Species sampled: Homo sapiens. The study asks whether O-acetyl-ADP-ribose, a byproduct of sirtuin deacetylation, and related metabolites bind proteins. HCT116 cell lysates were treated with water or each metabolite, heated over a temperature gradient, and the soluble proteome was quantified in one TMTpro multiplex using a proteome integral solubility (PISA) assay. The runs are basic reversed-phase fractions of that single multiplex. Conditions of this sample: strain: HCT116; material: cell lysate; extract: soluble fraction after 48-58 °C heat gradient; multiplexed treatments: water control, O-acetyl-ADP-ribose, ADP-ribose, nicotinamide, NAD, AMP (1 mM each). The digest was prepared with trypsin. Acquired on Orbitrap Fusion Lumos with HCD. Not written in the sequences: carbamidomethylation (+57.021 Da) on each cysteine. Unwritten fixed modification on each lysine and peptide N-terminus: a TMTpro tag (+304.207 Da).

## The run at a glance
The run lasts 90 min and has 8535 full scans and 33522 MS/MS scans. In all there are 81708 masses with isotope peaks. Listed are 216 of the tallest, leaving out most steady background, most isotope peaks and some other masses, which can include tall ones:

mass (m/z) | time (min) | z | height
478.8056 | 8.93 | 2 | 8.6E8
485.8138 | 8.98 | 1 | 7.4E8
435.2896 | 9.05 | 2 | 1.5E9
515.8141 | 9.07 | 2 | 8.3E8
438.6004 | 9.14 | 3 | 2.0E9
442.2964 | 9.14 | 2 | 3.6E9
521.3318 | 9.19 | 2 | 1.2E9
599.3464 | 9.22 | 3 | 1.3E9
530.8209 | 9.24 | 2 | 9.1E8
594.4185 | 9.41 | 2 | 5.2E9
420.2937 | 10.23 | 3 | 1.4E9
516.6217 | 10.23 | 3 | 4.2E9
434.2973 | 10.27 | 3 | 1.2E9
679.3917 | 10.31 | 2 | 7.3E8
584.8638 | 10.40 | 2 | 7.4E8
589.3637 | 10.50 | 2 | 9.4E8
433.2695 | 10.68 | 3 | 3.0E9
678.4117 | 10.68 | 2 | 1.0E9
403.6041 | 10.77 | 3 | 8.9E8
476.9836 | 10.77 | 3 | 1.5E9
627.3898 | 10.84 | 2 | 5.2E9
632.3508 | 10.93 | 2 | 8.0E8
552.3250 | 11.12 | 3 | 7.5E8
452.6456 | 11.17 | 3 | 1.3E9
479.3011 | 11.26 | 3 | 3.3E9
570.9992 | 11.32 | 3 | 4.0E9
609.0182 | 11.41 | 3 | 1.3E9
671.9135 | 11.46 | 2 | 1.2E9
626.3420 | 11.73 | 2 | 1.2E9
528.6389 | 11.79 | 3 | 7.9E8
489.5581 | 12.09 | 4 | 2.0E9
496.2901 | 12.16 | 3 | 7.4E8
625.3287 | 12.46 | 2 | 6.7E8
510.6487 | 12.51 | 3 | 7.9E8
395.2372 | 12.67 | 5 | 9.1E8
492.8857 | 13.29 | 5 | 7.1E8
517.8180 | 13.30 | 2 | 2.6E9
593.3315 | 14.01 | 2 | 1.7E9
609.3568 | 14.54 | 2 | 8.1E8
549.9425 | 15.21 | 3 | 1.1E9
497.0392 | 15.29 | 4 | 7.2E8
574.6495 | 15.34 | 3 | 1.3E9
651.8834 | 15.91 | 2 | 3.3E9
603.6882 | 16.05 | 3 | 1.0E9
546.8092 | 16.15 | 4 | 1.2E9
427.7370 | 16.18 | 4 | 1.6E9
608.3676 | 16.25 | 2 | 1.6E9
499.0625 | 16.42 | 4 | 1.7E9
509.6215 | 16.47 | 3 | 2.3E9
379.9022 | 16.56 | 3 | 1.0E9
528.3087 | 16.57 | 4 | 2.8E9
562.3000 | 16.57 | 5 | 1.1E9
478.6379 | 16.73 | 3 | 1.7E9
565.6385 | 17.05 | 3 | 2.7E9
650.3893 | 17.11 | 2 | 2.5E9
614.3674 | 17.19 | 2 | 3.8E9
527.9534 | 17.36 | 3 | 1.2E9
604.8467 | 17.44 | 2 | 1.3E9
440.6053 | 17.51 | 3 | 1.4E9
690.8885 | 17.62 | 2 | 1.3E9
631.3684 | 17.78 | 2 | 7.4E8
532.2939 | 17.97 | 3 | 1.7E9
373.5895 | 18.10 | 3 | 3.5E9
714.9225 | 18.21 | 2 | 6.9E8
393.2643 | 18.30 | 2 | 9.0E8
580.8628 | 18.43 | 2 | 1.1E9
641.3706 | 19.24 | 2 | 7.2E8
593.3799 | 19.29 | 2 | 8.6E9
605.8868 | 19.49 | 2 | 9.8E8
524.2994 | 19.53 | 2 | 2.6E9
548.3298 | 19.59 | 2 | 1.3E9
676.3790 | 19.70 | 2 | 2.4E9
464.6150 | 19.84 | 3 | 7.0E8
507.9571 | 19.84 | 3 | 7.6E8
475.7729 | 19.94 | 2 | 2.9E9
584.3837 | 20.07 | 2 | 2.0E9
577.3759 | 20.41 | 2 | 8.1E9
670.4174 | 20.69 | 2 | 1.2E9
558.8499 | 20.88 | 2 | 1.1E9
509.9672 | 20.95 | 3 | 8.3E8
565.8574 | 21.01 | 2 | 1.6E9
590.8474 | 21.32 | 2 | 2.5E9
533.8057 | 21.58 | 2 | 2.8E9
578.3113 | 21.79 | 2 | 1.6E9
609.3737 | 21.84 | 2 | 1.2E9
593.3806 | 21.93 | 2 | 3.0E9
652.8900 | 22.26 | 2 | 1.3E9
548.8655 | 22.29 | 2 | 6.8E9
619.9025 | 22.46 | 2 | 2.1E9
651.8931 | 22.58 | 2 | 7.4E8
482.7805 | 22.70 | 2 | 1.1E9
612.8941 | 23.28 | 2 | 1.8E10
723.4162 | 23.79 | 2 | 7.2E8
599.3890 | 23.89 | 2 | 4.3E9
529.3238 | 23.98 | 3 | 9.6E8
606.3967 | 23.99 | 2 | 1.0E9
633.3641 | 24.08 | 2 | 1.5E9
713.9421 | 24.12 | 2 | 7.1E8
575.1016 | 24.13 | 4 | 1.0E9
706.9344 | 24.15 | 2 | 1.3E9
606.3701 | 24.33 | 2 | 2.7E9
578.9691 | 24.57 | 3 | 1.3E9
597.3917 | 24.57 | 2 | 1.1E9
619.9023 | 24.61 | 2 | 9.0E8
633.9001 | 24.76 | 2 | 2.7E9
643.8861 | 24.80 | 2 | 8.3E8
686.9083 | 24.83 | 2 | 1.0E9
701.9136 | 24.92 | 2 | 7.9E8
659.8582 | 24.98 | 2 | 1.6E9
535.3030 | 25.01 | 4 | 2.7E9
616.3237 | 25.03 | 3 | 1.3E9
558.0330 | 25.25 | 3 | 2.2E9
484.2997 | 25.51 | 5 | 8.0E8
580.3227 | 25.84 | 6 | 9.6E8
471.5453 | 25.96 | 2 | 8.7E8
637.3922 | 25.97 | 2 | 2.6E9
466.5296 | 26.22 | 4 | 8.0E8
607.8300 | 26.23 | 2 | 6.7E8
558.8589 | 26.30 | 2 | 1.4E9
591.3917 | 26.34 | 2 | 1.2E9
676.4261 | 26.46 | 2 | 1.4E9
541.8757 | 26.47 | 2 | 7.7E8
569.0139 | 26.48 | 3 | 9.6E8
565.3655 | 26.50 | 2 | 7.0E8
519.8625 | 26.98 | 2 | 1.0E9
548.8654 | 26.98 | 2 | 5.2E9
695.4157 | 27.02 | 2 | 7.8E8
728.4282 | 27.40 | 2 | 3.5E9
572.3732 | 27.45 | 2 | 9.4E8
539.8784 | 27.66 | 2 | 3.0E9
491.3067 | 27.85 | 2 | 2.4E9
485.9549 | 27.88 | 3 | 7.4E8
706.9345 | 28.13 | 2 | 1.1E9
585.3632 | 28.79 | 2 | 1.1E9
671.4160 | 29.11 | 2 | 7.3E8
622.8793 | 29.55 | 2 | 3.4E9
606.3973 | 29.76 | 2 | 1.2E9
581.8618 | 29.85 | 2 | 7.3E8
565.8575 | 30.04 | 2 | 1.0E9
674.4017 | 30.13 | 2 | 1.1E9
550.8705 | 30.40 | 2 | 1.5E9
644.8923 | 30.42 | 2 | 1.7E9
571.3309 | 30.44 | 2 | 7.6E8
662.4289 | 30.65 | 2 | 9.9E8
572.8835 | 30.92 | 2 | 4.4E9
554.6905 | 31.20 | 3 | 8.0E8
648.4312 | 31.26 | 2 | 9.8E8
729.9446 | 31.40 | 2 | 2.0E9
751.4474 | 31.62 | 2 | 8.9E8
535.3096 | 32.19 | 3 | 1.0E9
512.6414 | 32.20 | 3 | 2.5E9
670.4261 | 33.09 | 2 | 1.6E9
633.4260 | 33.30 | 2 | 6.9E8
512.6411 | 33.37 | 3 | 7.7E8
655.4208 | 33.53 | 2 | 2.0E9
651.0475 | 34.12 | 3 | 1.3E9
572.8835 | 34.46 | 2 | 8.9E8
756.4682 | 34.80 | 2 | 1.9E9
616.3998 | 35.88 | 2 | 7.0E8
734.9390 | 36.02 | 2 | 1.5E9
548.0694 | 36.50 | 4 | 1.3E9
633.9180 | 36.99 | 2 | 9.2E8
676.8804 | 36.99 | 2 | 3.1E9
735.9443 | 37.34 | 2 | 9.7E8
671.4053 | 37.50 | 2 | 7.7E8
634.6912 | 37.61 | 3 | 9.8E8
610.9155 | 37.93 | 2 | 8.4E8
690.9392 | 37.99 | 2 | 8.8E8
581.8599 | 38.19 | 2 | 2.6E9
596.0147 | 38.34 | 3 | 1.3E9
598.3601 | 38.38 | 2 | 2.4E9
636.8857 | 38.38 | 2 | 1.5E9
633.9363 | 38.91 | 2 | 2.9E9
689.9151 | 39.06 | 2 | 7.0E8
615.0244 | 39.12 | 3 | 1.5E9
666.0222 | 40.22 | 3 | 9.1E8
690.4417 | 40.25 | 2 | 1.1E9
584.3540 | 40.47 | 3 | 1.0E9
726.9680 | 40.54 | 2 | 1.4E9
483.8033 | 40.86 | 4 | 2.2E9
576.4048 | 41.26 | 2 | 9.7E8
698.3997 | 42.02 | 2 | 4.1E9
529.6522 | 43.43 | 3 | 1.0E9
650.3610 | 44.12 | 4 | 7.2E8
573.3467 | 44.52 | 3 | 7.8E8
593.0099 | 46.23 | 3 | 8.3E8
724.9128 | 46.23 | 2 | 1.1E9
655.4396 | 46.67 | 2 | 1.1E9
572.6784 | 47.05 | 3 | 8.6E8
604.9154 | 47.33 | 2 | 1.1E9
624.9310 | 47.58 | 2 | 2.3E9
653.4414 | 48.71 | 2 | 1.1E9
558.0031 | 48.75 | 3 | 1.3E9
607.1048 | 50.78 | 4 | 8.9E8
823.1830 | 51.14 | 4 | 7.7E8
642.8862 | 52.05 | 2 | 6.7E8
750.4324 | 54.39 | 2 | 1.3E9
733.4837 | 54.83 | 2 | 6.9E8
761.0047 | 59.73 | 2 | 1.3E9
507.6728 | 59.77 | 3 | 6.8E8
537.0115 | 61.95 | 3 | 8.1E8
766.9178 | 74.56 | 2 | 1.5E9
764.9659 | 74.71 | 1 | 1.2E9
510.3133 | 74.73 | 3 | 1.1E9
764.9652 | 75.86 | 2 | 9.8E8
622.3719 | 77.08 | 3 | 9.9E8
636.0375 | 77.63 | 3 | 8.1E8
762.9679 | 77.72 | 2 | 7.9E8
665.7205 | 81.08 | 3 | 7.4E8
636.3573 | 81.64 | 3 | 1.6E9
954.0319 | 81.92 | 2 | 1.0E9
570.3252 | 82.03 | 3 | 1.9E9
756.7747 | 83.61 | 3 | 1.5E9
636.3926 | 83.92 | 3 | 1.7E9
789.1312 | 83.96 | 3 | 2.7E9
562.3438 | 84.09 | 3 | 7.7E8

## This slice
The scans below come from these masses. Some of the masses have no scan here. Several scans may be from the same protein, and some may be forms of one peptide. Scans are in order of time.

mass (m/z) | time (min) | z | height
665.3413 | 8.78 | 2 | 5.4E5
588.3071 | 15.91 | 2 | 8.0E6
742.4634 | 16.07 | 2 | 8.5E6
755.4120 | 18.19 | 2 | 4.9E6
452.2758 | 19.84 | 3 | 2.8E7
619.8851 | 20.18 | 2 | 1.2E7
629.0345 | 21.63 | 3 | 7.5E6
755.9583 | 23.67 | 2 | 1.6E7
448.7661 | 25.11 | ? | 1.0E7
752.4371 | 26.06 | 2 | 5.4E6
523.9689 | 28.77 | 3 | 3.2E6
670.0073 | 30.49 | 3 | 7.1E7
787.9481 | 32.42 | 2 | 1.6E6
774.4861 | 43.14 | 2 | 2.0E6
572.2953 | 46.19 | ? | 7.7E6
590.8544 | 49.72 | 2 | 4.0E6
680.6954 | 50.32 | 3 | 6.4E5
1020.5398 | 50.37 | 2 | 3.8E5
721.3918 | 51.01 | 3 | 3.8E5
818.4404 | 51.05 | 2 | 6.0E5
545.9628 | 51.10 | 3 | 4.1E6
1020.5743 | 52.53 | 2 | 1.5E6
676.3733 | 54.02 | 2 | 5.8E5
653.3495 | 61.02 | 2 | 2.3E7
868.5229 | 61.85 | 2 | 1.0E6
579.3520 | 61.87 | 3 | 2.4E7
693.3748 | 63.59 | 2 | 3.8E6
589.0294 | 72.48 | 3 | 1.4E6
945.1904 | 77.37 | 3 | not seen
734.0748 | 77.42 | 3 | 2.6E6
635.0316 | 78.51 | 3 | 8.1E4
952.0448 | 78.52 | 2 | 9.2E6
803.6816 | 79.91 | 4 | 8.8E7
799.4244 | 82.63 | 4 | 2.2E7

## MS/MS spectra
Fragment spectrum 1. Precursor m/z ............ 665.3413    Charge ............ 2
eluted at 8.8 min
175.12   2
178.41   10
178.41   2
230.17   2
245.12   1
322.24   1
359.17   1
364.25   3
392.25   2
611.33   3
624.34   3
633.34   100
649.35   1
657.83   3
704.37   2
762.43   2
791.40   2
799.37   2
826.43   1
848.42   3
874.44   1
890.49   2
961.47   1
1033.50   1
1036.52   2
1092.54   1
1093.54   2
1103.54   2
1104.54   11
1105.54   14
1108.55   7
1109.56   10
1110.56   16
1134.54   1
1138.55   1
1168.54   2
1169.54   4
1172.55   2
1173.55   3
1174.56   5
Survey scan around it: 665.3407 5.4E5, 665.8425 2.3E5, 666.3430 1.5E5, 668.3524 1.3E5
Matched peaks: 175.12 -> y1 +R, 704.37 -> y6, 791.40 -> y7 +S, 392.25 -> b1 +S, 826.43 -> b5, 245.12 -> y2-NH3, 359.17 -> y3-NH3, 874.44 -> y8-CH4SO, 649.35 -> b4-CH4SO, 762.43 -> b5-CH4SO, 890.49 -> b6-CH4SO, 364.25 -> a1, 633.34 -> precursor-CH4SO(2+)
Leading candidate: SM(ox)SSLQNSR
Reliability: fairly confident

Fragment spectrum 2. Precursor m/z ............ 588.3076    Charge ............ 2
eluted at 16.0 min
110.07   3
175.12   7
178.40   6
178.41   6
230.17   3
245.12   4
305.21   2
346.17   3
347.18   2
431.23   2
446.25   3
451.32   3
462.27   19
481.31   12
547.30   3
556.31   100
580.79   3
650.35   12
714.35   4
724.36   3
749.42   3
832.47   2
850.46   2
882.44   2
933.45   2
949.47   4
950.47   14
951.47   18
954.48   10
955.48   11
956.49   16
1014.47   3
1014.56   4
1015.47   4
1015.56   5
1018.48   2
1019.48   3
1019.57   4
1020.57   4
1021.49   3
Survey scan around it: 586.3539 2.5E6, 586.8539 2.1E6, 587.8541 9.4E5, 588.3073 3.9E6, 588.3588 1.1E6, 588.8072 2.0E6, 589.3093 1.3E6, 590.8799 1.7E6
Matched peaks: 175.12 -> y1 +R, 462.27 -> y4 +VTS, 724.36 -> y6 +FD, 714.35 -> b3 +M(ox)FD, 245.12 -> y2-NH3, 346.17 -> y3-NH3, 650.35 -> b3-CH4SO, 749.42 -> b4-CH4SO, 850.46 -> b5-CH4SO, 556.31 -> precursor-CH4SO(2+), 305.21 -> cleaved tag
Leading candidate: M(ox)FDVTSR
Reliability: tentative

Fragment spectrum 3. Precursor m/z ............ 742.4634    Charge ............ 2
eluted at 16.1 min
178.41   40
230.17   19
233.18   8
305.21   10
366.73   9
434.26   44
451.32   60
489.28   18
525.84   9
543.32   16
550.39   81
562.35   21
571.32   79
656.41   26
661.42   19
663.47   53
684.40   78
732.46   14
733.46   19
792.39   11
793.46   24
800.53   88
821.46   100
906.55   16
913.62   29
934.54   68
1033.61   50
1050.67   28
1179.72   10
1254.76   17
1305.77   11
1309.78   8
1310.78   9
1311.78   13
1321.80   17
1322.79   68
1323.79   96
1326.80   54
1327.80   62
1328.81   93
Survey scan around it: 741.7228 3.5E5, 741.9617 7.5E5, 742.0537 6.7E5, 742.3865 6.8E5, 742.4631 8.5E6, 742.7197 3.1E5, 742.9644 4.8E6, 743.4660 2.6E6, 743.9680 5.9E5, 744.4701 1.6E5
Matched peaks: 451.32 -> y1 +K, 550.39 -> y2 +V, 663.47 -> y3 +I, 800.53 -> y4 +H, 913.62 -> y5 +L, 1050.67 -> y6 +H, 525.84 -> y6(2+), 434.26 -> b1 +E, 571.32 -> b2 +H, 684.40 -> b3 +L, 821.46 -> b4 +H, 934.54 -> b5 +I, 1033.61 -> b6 +V, 543.32 -> a2, 656.41 -> a3, 793.46 -> a4, 906.55 -> a5, 733.46 -> precursor-H2O(2+), 305.21 -> cleaved tag
Leading candidate: EHLHIVK
Reliability: confident
Likely co-fragmented peptide: SAVVAAGGGSSGQVTSNGSIGR (3+), giving 489.28 -> y5, 562.35 -> b3, 661.42 -> b4, 732.46 -> b5

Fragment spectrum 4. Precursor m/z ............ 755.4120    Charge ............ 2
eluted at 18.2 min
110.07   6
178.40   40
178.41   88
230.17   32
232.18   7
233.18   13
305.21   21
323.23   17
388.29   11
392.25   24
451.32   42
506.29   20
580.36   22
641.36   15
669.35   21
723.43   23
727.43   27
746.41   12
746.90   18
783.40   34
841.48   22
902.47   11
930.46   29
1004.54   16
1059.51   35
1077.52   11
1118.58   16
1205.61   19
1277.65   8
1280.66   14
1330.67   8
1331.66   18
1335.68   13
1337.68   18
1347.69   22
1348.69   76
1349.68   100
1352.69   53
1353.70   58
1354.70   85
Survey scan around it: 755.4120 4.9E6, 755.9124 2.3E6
Matched peaks: 451.32 -> y1 +K, 580.36 -> y2 +E, 727.43 -> y3 +F, 841.48 -> y4 +N, 1004.54 -> y5 +Y, 1118.58 -> y6 +N, 392.25 -> b1 +S, 506.29 -> b2 +N, 669.35 -> b3 +Y, 783.40 -> b4 +N, 930.46 -> b5 +F, 1059.51 -> b6 +E, 641.36 -> a3, 902.47 -> a5, 746.41 -> precursor-H2O(2+), 746.90 -> precursor-NH3(2+), 305.21 -> cleaved tag
Leading candidate: SNYNFEK
Reliability: confident

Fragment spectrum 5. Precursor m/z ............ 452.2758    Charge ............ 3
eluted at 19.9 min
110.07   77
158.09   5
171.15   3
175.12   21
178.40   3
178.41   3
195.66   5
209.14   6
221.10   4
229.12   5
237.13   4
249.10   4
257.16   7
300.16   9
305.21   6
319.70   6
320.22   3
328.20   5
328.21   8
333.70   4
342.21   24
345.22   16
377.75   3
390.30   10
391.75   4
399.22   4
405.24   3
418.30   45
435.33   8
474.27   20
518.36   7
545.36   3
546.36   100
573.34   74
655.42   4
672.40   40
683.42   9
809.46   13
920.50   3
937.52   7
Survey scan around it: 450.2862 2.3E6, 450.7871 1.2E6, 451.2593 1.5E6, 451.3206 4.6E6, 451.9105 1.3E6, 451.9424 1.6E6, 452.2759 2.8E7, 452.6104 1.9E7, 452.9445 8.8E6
Matched peaks: 175.12 -> y1 +R, 345.22 -> y3 +AV, 474.27 -> y4 +E, 573.34 -> y5 +V, 672.40 -> y6 +V, 809.46 -> y7 +H, 405.24 -> y7(2+), 937.52 -> y8 +Q, 418.30 -> b1 +I, 546.36 -> b2 +Q, 683.42 -> b3 +H, 342.21 -> b3(2+), 391.75 -> b4(2+) +V, 158.09 -> y1-NH3, 257.16 -> y2-NH3, 328.20 -> y3-NH3, 920.50 -> y8-NH3, 333.70 -> b3-NH3(2+), 390.30 -> a1, 518.36 -> a2, 655.42 -> a3, 209.14 -> int HV-CO, 229.12 -> int VE, 237.13 -> int HV, 300.16 -> int VEA, 399.22 -> int VVEA, 110.07 -> Imm-H, 305.21 -> cleaved tag
Leading candidate: IQHVVEAVR
Reliability: confident

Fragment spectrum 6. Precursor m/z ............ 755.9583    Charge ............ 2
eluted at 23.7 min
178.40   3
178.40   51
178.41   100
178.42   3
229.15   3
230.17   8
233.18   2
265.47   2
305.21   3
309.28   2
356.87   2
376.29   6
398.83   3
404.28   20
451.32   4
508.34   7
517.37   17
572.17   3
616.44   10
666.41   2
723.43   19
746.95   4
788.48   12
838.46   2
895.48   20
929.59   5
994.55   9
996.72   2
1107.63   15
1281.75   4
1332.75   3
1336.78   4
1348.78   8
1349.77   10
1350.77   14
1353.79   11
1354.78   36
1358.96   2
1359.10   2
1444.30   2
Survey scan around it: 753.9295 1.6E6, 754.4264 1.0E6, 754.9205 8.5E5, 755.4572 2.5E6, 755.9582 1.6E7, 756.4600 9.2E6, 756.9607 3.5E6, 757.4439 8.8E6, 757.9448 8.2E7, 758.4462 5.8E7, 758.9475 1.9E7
Matched peaks: 451.32 -> y1 +K, 508.34 -> y2 +G, 666.41 -> y4 +GT, 723.43 -> y5 +G, 838.46 -> y6 +D, 895.48 -> y7 +G, 994.55 -> y8 +V, 1107.63 -> y9 +L, 404.28 -> b1 +V, 517.37 -> b2 +L, 616.44 -> b3 +V, 788.48 -> b5 +GD, 376.29 -> a1, 746.95 -> precursor-H2O(2+), 305.21 -> cleaved tag
Leading candidate: VLVGDGGTGK
Reliability: confident

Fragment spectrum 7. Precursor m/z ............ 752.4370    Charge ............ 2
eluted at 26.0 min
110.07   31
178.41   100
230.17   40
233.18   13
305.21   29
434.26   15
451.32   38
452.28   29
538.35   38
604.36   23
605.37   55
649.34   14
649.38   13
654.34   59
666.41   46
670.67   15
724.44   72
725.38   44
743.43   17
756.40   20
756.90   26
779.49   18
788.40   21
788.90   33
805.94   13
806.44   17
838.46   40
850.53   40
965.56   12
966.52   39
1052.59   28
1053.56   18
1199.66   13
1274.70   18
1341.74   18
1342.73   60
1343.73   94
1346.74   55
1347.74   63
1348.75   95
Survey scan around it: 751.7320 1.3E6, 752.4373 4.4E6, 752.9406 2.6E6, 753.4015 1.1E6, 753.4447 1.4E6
Matched peaks: 451.32 -> y1 +K, 538.35 -> y2 +S, 666.41 -> y3 +Q, 779.49 -> y4 +I, 850.53 -> y5 +A, 965.56 -> y6 +D, 1052.59 -> y7 +S, 452.28 -> b1 +F, 654.34 -> b3 +SD, 725.38 -> b4 +A, 838.46 -> b5 +I, 966.52 -> b6 +Q, 1053.56 -> b7 +S, 649.38 -> y3-NH3, 743.43 -> precursor-H2O(2+), 305.21 -> cleaved tag
Leading candidate: FSDAIQSK
Reliability: confident

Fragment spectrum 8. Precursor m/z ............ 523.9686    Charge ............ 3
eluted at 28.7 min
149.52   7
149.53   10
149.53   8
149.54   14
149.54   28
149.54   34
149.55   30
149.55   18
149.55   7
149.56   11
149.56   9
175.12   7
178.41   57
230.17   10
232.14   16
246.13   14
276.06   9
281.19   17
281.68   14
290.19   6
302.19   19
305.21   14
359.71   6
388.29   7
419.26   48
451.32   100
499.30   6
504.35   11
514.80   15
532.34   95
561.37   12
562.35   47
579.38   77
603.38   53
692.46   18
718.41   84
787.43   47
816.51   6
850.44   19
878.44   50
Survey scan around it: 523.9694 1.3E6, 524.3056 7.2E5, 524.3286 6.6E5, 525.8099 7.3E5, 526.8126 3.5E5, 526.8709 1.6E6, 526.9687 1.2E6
Matched peaks: 451.32 -> y1 +K, 579.38 -> y2 +Q, 290.19 -> y2(2+), 692.46 -> y3 +L, 419.26 -> b1 +N, 532.34 -> b2 +L, 603.38 -> b3 +A, 718.41 -> b4 +D, 878.44 -> b5 +C, 561.37 -> y2-H2O, 562.35 -> y2-NH3, 281.68 -> y2-NH3(2+), 504.35 -> a2, 850.44 -> a5, 276.06 -> int DC, 305.21 -> cleaved tag
Leading candidate: NLADCLQK
Reliability: confident

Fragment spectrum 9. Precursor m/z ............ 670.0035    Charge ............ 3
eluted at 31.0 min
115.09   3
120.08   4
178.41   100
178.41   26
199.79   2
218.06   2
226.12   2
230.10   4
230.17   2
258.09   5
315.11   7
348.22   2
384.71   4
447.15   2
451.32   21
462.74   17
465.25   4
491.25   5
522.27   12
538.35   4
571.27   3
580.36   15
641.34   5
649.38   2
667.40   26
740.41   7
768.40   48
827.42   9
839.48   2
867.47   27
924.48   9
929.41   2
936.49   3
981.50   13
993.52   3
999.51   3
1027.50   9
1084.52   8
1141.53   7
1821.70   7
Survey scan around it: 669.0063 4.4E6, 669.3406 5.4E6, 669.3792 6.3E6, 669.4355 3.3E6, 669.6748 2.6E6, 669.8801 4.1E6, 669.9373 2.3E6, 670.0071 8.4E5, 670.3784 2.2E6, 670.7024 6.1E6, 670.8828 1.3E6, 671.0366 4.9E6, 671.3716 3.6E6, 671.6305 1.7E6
Matched peaks: 451.32 -> y1 +K, 580.36 -> y2 +E, 667.40 -> y3 +S, 827.42 -> y4 +C, 924.48 -> y5 +P, 462.74 -> y5(2+), 981.50 -> y6 +G, 491.25 -> y6(2+), 1141.53 -> y7 +C, 571.27 -> y7(2+), 465.25 -> b1 +C, 522.27 -> b2 +G, 768.40 -> b4 +FV, 867.47 -> b5 +V, 1027.50 -> b6 +C, 1084.52 -> b7 +G, 649.38 -> y3-H2O, 641.34 -> a3, 740.41 -> a4, 839.48 -> a5, 999.51 -> a6, 218.06 -> int CG, 230.10 -> int PC-CO, 258.09 -> int PC, 315.11 -> int CGP, 120.08 -> Imm-F
Leading candidate: CGFVVCGPCSEK
Reliability: confident

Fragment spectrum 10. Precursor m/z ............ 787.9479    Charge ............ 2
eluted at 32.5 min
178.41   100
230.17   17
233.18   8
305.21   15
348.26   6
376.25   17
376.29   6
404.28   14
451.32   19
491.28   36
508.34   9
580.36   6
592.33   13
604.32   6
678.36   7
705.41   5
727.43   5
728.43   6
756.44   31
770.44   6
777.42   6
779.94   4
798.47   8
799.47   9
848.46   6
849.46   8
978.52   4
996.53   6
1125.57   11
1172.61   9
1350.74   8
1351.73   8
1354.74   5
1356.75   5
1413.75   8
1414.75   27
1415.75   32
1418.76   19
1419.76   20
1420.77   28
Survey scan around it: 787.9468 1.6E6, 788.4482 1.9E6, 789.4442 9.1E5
Matched peaks: 451.32 -> y1 +K, 580.36 -> y2 +E, 727.43 -> y3 +F, 798.47 -> y4 +A, 404.28 -> b1 +V, 678.36 -> b3 +CN, 777.42 -> b4 +V, 848.46 -> b5 +A, 376.29 -> a1, 305.21 -> cleaved tag
Leading candidate: VCNVAFEK
Reliability: fairly confident

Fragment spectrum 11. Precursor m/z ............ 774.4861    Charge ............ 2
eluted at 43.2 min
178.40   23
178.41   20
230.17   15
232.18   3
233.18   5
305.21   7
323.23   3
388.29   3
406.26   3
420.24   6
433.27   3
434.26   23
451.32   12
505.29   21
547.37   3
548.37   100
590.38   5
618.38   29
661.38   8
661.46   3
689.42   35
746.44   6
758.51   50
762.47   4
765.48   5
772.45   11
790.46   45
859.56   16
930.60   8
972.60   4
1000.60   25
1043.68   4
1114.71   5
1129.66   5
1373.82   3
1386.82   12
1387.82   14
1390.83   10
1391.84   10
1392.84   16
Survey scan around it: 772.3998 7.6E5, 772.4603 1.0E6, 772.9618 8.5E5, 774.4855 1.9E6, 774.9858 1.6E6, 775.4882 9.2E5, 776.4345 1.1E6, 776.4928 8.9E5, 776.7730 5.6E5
Matched peaks: 451.32 -> y1 +K, 548.37 -> y2 +P, 661.46 -> y3 +L, 758.51 -> y4 +P, 859.56 -> y5 +T, 930.60 -> y6 +A, 1043.68 -> y7 +L, 1114.71 -> y8 +A, 434.26 -> b1 +E, 505.29 -> b2 +A, 618.38 -> b3 +L, 689.42 -> b4 +A, 790.46 -> b5 +T, 1000.60 -> b7 +PL, 772.45 -> b5-H2O, 406.26 -> a1, 590.38 -> a3, 762.47 -> a5, 972.60 -> a7, 765.48 -> precursor-H2O(2+), 305.21 -> cleaved tag
Leading candidate: EALATPLPK
Reliability: confident

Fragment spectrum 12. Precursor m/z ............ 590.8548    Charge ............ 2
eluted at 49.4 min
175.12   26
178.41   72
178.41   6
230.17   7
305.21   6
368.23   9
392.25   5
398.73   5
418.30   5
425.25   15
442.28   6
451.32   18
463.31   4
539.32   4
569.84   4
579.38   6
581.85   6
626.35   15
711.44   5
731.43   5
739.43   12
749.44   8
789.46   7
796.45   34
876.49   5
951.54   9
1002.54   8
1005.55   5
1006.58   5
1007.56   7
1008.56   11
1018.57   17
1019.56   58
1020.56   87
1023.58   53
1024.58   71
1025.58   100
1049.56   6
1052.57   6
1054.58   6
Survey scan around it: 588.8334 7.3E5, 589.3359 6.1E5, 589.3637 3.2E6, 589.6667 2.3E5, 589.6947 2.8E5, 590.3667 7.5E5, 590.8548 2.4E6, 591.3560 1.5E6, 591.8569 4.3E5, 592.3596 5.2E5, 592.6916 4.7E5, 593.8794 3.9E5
Matched peaks: 175.12 -> y1 +R, 442.28 -> y4 +GPL, 789.46 -> y7 +FSL, 392.25 -> b1 +S, 539.32 -> b2 +F, 626.35 -> b3 +S, 739.43 -> b4 +L, 796.45 -> b5 +G, 368.23 -> y3-NH3, 425.25 -> y4-NH3, 711.44 -> a4, 581.85 -> precursor-H2O(2+), 305.21 -> cleaved tag
Leading candidate: SFSLGPLR
Reliability: confident

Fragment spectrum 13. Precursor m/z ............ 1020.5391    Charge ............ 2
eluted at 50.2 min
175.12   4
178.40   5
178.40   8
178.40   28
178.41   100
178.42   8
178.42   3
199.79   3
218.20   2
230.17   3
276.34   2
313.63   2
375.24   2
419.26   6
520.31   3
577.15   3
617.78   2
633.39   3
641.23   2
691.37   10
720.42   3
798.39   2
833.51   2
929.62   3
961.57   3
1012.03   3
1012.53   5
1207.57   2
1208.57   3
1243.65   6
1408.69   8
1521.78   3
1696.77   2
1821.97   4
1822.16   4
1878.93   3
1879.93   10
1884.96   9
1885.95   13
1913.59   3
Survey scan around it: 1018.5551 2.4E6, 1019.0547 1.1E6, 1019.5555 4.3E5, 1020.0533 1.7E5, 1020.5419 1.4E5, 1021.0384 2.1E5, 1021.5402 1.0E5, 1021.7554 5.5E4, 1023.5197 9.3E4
Matched peaks: 175.12 -> y1 +R, 375.24 -> y3 +SL, 691.37 -> y6 +TSQ, 1207.57 -> y10, 419.26 -> b1 +N, 520.31 -> b2 +T, 633.39 -> b3 +L, 720.42 -> b4 +S, 833.51 -> b5 +I, 961.57 -> b6 +Q, 1012.03 -> precursor-NH3(2+), 1012.53 -> precursor-NH3(2+) M+1, 1208.57 -> y10 M+1
Leading candidate: NTLSIQLCDTSQSLR
Reliability: fairly confident

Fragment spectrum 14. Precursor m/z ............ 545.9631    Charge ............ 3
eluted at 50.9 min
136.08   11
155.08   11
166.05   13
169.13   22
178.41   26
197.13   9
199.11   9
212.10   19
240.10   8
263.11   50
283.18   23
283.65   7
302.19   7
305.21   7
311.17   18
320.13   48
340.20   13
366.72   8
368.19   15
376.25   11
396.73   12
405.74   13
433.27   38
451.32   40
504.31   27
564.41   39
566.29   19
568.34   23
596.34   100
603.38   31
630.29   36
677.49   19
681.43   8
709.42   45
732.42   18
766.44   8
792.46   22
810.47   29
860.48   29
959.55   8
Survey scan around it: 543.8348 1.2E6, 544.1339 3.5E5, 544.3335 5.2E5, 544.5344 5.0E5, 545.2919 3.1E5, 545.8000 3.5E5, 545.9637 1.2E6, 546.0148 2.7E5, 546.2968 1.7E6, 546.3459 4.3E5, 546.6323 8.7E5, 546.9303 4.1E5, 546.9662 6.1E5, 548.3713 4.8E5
Matched peaks: 166.05 -> y1 +M(ox), 263.11 -> y2 +P, 320.13 -> y3 +G, 630.29 -> y7, 376.25 -> b1 +A, 433.27 -> b2 +G, 596.34 -> b3 +Y, 709.42 -> b4 +I, 810.47 -> b5 +T, 199.11 -> y2-CH4SO, 566.29 -> y7-CH4SO, 792.46 -> b5-H2O, 568.34 -> a3, 681.43 -> a4, 155.08 -> int PG, 169.13 -> int PV-CO, 197.13 -> int PV, 212.10 -> int PGG, 311.17 -> int VPGG, 368.19 -> int PGGVG, 136.08 -> Imm-Y, 305.21 -> cleaved tag
Leading candidate: AGYITPVPGGVGPM(ox)
Reliability: confident

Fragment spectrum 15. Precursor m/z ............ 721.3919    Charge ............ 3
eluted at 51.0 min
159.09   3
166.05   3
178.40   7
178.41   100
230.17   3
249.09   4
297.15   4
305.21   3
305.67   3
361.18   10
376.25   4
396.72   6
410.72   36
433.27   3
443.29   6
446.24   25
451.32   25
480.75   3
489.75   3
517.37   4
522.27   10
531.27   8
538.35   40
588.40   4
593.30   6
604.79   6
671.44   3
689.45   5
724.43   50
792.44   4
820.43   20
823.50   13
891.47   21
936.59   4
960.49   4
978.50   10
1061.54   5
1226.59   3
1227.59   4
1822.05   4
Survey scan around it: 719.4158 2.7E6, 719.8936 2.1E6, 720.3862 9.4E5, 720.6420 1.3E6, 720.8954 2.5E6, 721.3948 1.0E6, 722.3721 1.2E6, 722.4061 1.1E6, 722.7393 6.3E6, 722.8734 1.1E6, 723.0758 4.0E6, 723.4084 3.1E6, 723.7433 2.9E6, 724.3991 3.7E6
Matched peaks: 451.32 -> y1 +K, 538.35 -> y2 +S, 724.43 -> y3 +W, 823.50 -> y4 +V, 936.59 -> y5 +L, 376.25 -> b1 +A, 433.27 -> b2 +G, 593.30 -> b3 +C, 820.43 -> b5 +QV, 891.47 -> b6 +A, 978.50 -> b7 +S, 1226.59 -> b9 +TM(ox), 960.49 -> b7-H2O, 1061.54 -> b8-H2O, 792.44 -> a5, 249.09 -> int TM(ox), 159.09 -> Imm-W, 305.21 -> cleaved tag, 1227.59 -> b9 M+1
Leading candidate: AGCQVASTM(ox)LVWSK
Reliability: confident

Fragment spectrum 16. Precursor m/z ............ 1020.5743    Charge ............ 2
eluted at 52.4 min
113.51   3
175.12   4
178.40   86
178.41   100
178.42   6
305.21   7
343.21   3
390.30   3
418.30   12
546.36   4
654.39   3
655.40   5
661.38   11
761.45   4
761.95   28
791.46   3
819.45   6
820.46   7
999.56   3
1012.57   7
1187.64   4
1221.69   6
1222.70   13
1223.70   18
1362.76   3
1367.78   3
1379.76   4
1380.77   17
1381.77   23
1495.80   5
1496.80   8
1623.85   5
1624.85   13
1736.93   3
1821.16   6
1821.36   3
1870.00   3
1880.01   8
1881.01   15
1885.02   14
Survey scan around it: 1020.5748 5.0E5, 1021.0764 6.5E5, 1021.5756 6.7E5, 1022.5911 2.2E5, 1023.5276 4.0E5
Matched peaks: 175.12 -> y1 +R, 343.21 -> y3 +PA, 654.39 -> y6 +PLT, 1221.69 -> y12, 1379.76 -> y14 +GT, 418.30 -> b1 +L, 546.36 -> b2 +Q, 661.38 -> b3 +D, 819.45 -> b5 +GT, 390.30 -> a1, 791.46 -> a5, 305.21 -> cleaved tag
Leading candidate: LQDGTPQAALSPLTPAR
Reliability: fairly confident

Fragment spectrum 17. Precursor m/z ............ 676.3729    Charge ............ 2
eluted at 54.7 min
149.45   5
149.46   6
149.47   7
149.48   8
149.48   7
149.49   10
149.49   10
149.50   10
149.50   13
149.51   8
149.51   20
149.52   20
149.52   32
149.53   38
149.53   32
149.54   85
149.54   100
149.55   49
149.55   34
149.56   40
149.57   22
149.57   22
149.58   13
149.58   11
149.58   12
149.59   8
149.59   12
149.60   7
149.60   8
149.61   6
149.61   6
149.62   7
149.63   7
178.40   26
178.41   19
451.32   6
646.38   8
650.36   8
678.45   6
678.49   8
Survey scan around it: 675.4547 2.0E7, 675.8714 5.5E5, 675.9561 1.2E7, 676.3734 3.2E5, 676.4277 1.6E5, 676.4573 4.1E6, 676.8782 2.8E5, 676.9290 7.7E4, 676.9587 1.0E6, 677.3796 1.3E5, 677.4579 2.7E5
Matched peaks: none made
Leading candidate: not identified

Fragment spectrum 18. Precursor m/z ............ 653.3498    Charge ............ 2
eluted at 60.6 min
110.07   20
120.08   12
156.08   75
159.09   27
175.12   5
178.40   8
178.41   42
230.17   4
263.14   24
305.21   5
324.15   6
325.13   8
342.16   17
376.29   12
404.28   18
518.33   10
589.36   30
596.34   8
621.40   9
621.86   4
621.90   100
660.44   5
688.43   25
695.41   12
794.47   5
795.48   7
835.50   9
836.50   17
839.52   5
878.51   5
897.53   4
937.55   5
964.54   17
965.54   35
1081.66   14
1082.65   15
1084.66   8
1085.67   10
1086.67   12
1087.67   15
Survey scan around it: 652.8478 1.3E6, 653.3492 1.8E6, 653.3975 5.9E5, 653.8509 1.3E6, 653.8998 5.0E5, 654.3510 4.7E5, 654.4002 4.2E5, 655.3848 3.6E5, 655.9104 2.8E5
Matched peaks: 156.08 -> y1 +H, 342.16 -> y2 +W, 404.28 -> b1 +V, 518.33 -> b2 +N, 589.36 -> b3 +A, 688.43 -> b4 +V, 835.50 -> b5 +F, 964.54 -> b6 +E, 324.15 -> y2-H2O, 376.29 -> a1, 660.44 -> a4, 110.07 -> Imm-H, 120.08 -> Imm-F, 159.09 -> Imm-W, 305.21 -> cleaved tag
Leading candidate: VNAVFEWH
Reliability: confident

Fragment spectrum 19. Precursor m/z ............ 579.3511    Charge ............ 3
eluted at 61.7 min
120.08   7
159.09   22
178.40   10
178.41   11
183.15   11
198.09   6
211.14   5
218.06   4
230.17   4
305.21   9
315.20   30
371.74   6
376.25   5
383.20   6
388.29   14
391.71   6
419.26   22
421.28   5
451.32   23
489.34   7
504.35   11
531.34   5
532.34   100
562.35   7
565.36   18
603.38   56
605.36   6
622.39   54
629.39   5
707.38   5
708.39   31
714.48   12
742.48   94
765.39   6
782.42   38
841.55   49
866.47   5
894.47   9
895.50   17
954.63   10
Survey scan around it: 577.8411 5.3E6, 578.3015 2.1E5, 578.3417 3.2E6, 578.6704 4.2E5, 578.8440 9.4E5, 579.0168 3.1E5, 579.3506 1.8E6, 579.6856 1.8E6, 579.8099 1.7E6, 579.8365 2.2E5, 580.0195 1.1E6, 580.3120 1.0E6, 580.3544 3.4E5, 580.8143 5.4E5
Matched peaks: 451.32 -> y1 +K, 565.36 -> y2 +N, 622.39 -> y3 +G, 782.42 -> y4 +C, 391.71 -> y4(2+), 895.50 -> y5 +L, 419.26 -> b1 +N, 532.34 -> b2 +I, 629.39 -> b3 +P, 742.48 -> b4 +I, 841.55 -> b5 +V, 954.63 -> b6 +L, 605.36 -> y3-NH3, 765.39 -> y4-NH3, 383.20 -> y4-NH3(2+), 504.35 -> a2, 714.48 -> a4, 183.15 -> int IP-CO, 211.14 -> int IP, 218.06 -> int CG, 305.21 -> cleaved tag
Leading candidate: NIPIVLCGNK
Reliability: confident

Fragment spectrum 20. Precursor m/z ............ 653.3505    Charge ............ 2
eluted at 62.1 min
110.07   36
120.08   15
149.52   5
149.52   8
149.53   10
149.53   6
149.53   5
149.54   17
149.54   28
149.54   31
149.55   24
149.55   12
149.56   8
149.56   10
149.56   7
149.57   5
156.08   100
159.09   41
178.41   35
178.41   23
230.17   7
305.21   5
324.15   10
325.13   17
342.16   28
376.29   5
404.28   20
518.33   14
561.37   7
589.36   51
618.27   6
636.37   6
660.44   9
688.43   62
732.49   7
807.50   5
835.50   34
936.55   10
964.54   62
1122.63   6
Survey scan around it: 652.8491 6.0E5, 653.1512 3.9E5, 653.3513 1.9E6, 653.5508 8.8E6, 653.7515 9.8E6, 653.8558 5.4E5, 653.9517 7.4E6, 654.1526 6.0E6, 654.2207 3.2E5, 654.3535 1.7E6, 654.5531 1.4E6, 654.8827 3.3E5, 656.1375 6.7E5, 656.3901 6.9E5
The same precursor as scan 18, but 2 min later. Shared peaks include that scan's b1, b2, b3, b4, b5, b6, y1 and y2.
Matched peaks: 156.08 -> y1 +H, 342.16 -> y2 +W, 618.27 -> y4 +FE, 404.28 -> b1 +V, 518.33 -> b2 +N, 589.36 -> b3 +A, 688.43 -> b4 +V, 835.50 -> b5 +F, 964.54 -> b6 +E, 324.15 -> y2-H2O, 376.29 -> a1, 561.37 -> a3, 660.44 -> a4, 807.50 -> a5, 936.55 -> a6, 110.07 -> Imm-H, 120.08 -> Imm-F, 159.09 -> Imm-W, 305.21 -> cleaved tag
Leading candidate: VNAVFEWH
Reliability: confident

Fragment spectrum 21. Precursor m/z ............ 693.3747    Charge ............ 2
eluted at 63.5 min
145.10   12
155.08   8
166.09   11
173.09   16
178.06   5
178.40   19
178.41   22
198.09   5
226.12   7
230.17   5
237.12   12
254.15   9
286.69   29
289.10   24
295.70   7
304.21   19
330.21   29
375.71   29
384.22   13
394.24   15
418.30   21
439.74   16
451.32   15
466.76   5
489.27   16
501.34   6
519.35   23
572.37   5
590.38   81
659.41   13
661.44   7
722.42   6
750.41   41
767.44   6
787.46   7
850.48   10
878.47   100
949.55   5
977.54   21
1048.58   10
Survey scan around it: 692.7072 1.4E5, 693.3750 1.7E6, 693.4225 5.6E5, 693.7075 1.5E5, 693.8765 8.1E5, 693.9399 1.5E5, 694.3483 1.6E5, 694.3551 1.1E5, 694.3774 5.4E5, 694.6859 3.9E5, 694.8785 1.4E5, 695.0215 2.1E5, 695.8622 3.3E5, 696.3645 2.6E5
Matched peaks: 166.09 -> y1 +F, 237.12 -> y2 +A, 418.30 -> b1 +L, 519.35 -> b2 +T, 590.38 -> b3 +A, 750.41 -> b4 +C, 878.47 -> b5 +Q, 977.54 -> b6 +V, 1048.58 -> b7 +A, 501.34 -> b2-H2O, 572.37 -> b3-H2O, 722.42 -> a4, 850.48 -> a5, 949.55 -> a6, 145.10 -> int TA-CO, 155.08 -> int TA-H2O, 173.09 -> int TA, 289.10 -> int CQ
Leading candidate: LTACQVATAF
Reliability: confident

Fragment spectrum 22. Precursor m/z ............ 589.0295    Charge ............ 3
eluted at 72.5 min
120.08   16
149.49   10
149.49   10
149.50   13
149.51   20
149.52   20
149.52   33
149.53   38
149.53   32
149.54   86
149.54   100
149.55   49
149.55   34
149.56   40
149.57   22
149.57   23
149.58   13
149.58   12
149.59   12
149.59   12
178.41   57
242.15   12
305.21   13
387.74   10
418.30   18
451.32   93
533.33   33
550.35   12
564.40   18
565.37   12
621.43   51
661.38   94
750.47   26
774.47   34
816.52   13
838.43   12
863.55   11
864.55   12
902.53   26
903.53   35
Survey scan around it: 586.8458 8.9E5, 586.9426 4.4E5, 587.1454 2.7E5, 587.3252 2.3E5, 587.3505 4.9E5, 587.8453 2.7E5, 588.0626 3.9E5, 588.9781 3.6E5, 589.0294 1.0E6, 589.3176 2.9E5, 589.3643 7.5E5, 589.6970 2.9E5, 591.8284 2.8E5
Matched peaks: 451.32 -> y1 +K, 564.40 -> y2 +L, 621.43 -> y3 +G, 750.47 -> y4 +E, 863.55 -> y5 +L, 418.30 -> b1 +L, 533.33 -> b2 +D, 661.38 -> b3 +Q, 774.47 -> b4 +L, 902.53 -> b5 +Q, 305.21 -> cleaved tag, 864.55 -> y5 M+1
Leading candidate: LDQLQLEGLK
Reliability: confident

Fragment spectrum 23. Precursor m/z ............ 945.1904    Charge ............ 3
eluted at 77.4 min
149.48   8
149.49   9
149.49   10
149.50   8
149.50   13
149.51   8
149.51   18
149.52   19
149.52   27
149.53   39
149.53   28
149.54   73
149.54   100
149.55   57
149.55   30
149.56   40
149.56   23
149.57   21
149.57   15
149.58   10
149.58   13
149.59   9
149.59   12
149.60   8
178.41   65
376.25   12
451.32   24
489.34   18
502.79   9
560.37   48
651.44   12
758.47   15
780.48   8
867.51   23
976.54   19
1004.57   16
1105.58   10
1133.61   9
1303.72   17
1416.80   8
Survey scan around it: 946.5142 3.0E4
Matched peaks: 451.32 -> y1 +K, 651.44 -> y3 +TV, 780.48 -> y4 +E, 867.51 -> y5 +S, 1004.57 -> y6 +H, 502.79 -> y6(2+), 1133.61 -> y7 +E, 1303.72 -> y9 +GL, 1416.80 -> y10 +L, 376.25 -> b1 +A, 489.34 -> b2 +L, 560.37 -> b3 +A, 758.47 -> b5 +PT, 976.54 -> b6 +W(diox), 1105.58 -> b7 +E
Leading candidate: ALAPTW(diox)EQLALGLEHSETVK
Reliability: fairly confident

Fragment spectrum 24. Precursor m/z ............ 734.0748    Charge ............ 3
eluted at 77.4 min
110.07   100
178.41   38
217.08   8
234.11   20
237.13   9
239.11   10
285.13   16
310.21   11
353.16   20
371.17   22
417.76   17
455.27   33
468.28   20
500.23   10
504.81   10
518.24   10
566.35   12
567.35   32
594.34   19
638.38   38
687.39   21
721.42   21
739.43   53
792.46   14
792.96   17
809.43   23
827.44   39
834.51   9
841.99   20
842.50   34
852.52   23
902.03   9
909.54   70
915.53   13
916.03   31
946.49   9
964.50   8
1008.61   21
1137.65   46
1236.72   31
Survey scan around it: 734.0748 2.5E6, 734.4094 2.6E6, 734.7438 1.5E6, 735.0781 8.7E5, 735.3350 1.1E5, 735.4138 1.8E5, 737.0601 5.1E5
Matched peaks: 234.11 -> y2 +TN, 371.17 -> y3 +H, 518.24 -> y4 +F, 827.44 -> y7 +PLV, 964.50 -> y8 +H, 468.28 -> b1 +Y, 567.35 -> b2 +V, 638.38 -> b3 +A, 739.43 -> b4 +T, 852.52 -> b5 +L, 909.54 -> b6 +G, 1008.61 -> b7 +V, 1137.65 -> b8 +E, 1236.72 -> b9 +V, 687.39 -> b10(2+) +H, 792.46 -> b12(2+) +PL, 841.99 -> b13(2+) +V, 915.53 -> b14(2+) +F, 217.08 -> y2-NH3, 353.16 -> y3-H2O, 500.23 -> y4-H2O, 809.43 -> y7-H2O, 946.49 -> y8-H2O, 721.42 -> b4-H2O, 834.51 -> b5-H2O, 237.13 -> int VH, 239.11 -> int HT, 285.13 -> int FH, 310.21 -> int PLV, 594.34 -> int PLVFH, 110.07 -> Imm-H, 792.96 -> b12(2+) M+1, 842.50 -> b13(2+) M+1
Leading candidate: YVATLGVEVHPLVFHTN
Reliability: confident

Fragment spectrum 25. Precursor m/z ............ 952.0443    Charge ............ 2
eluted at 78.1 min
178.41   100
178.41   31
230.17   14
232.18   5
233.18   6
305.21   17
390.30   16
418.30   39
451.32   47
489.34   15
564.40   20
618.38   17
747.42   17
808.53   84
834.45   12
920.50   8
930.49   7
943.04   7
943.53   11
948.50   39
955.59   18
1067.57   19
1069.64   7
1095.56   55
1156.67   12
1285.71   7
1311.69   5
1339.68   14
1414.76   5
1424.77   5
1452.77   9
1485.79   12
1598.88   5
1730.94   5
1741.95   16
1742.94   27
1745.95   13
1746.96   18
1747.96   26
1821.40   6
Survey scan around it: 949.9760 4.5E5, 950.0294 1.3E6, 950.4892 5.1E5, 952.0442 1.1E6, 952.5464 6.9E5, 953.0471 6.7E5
Matched peaks: 451.32 -> y1 +K, 564.40 -> y2 +I, 808.53 -> y4 +PF, 955.59 -> y5 +F, 1069.64 -> y6 +N, 1156.67 -> y7 +S, 1285.71 -> y8 +E, 1414.76 -> y9 +E, 1485.79 -> y10 +A, 418.30 -> b1 +I, 489.34 -> b2 +A, 618.38 -> b3 +E, 747.42 -> b4 +E, 834.45 -> b5 +S, 948.50 -> b6 +N, 1095.56 -> b7 +F, 1339.68 -> b9 +PF, 1452.77 -> b10 +I, 930.49 -> b6-H2O, 390.30 -> a1, 920.50 -> a6, 1067.57 -> a7, 1311.69 -> a9, 1424.77 -> a10, 943.04 -> precursor-H2O(2+), 943.53 -> precursor-NH3(2+), 305.21 -> cleaved tag
Leading candidate: IAEESNFPFIK
Reliability: confident

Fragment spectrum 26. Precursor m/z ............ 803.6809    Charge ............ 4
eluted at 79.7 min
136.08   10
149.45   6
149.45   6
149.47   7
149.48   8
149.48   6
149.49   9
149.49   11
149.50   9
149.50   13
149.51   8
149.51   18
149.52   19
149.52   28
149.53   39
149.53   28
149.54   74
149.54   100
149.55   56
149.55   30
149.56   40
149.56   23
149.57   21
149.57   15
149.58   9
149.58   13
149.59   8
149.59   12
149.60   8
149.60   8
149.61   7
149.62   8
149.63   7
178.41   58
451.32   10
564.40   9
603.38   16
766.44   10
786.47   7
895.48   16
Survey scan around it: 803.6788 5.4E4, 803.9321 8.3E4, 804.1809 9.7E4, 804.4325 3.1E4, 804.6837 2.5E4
Matched peaks: 451.32 -> y1 +K, 564.40 -> y2 +I, 603.38 -> b3 +QGL, 766.44 -> b4 +Y, 895.48 -> b5 +E, 136.08 -> Imm-Y
Leading candidate: QGLYELSASNFELHVAQGDHFIK
Reliability: tentative

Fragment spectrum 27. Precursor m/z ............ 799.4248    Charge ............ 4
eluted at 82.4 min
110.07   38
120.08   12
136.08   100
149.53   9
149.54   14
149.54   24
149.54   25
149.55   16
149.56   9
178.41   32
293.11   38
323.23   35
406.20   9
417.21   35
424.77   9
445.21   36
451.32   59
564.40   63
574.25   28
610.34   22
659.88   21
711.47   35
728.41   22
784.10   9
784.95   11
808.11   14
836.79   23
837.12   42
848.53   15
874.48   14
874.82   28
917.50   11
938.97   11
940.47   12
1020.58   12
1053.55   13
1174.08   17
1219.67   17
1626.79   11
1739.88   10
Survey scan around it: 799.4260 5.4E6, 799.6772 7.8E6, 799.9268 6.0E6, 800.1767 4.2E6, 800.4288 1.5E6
Matched peaks: 451.32 -> y1 +K, 564.40 -> y2 +I, 711.47 -> y3 +F, 848.53 -> y4 +H, 424.77 -> y4(2+), 1020.58 -> y6 +GD, 1219.67 -> y8 +AQ, 610.34 -> y8(2+), 659.88 -> y9(2+) +V, 728.41 -> y10(2+) +H, 784.95 -> y11(2+) +L, 1626.79 -> b12, 1739.88 -> b13 +L, 938.97 -> b14(2+) +H, 1174.08 -> b19(2+), 293.11 -> int YE, 406.20 -> int LYE, 110.07 -> Imm-H, 120.08 -> Imm-F, 136.08 -> Imm-Y
Leading candidate: QGLYELSASN(-nh3)FELHVAQGDHFIK
Reliability: doubtful
Could also be: Q(-nh3)GLYELSASNFELHVAQGDHFIK (doubtful)

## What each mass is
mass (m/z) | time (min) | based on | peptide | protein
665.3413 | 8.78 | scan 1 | SM(ox)SSLQNSR | GOLGB1
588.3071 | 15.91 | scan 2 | M(ox)FDVTSR (only a guess) | RAN, if the peptide is right
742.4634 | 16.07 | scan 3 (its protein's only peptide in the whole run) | EHLHIVK | LMAN1 (rests on one peptide)
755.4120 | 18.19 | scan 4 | SNYNFEK | RAN
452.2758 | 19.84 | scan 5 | IQHVVEAVR | GOLGB1
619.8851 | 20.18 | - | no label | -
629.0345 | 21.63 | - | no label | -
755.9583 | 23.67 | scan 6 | VLVGDGGTGK | RAN
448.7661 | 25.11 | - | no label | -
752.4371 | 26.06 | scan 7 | FSDAIQSK | GOLGB1
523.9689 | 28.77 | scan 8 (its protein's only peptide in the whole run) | NLADCLQK | MRPL58 (rests on one peptide)
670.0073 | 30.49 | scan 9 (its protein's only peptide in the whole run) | CGFVVCGPCSEK | PLEKHF2 (rests on one peptide)
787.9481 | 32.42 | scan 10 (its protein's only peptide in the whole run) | VCNVAFEK | PPP1R3D (rests on one peptide)
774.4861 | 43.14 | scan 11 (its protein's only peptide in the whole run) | EALATPLPK | C7orf25 (rests on one peptide)
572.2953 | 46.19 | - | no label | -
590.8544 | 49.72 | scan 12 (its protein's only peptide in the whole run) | SFSLGPLR | IFIT5 (rests on one peptide)
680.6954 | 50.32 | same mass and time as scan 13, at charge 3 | NTLSIQLCDTSQSLR | GOLGB1
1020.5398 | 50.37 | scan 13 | NTLSIQLCDTSQSLR | GOLGB1
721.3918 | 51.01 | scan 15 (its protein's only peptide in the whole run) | AGCQVASTM(ox)LVWSK | NEU1 (rests on one peptide)
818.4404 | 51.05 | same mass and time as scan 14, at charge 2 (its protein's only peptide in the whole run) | AGYITPVPGGVGPM(ox) | MTHFD2 (rests on one peptide)
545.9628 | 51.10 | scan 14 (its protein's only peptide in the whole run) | AGYITPVPGGVGPM(ox) | MTHFD2 (rests on one peptide)
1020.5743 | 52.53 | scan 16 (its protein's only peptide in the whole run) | LQDGTPQAALSPLTPAR | SMTN (rests on one peptide)
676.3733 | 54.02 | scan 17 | no label | -
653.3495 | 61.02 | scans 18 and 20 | VNAVFEWH | HSD17B4
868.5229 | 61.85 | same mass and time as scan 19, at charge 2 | NIPIVLCGNK | RAN
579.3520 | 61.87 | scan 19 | NIPIVLCGNK | RAN
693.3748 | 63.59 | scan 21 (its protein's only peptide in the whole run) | LTACQVATAF | ASMTL (rests on one peptide)
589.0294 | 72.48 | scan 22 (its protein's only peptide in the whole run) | LDQLQLEGLK | PNPLA8 (rests on one peptide)
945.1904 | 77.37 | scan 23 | ALAPTW(diox)EQLALGLEHSETVK | TXNDC5
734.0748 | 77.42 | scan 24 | YVATLGVEVHPLVFHTN | RAN
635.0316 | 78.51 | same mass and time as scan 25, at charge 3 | IAEESNFPFIK | NSF
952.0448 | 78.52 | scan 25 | IAEESNFPFIK | NSF
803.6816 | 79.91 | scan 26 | QGLYELSASNFELHVAQGDHFIK (uncertain) | TXNDC5, if the peptide is right
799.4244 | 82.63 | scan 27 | QGLYELSASN(-nh3)FELHVAQGDHFIK (only a guess) | TXNDC5, if the peptide is right

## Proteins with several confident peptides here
- Scans 1, 5, 7 and 13: 4 peptides of Golgin subfamily B member 1 (GOLGB1, Q14789). These scans cover residues 1632-1640, 2215-2222, 2739-2747 and 3063-3077 of its 3259 residues.
- Scans 4, 6, 19 and 24: 4 peptides of GTP-binding nuclear protein Ran (RAN, P62826). These scans cover residues 14-23, 39-55, 114-123 and 153-159 of its 216 residues. Scan 2 may belong here too.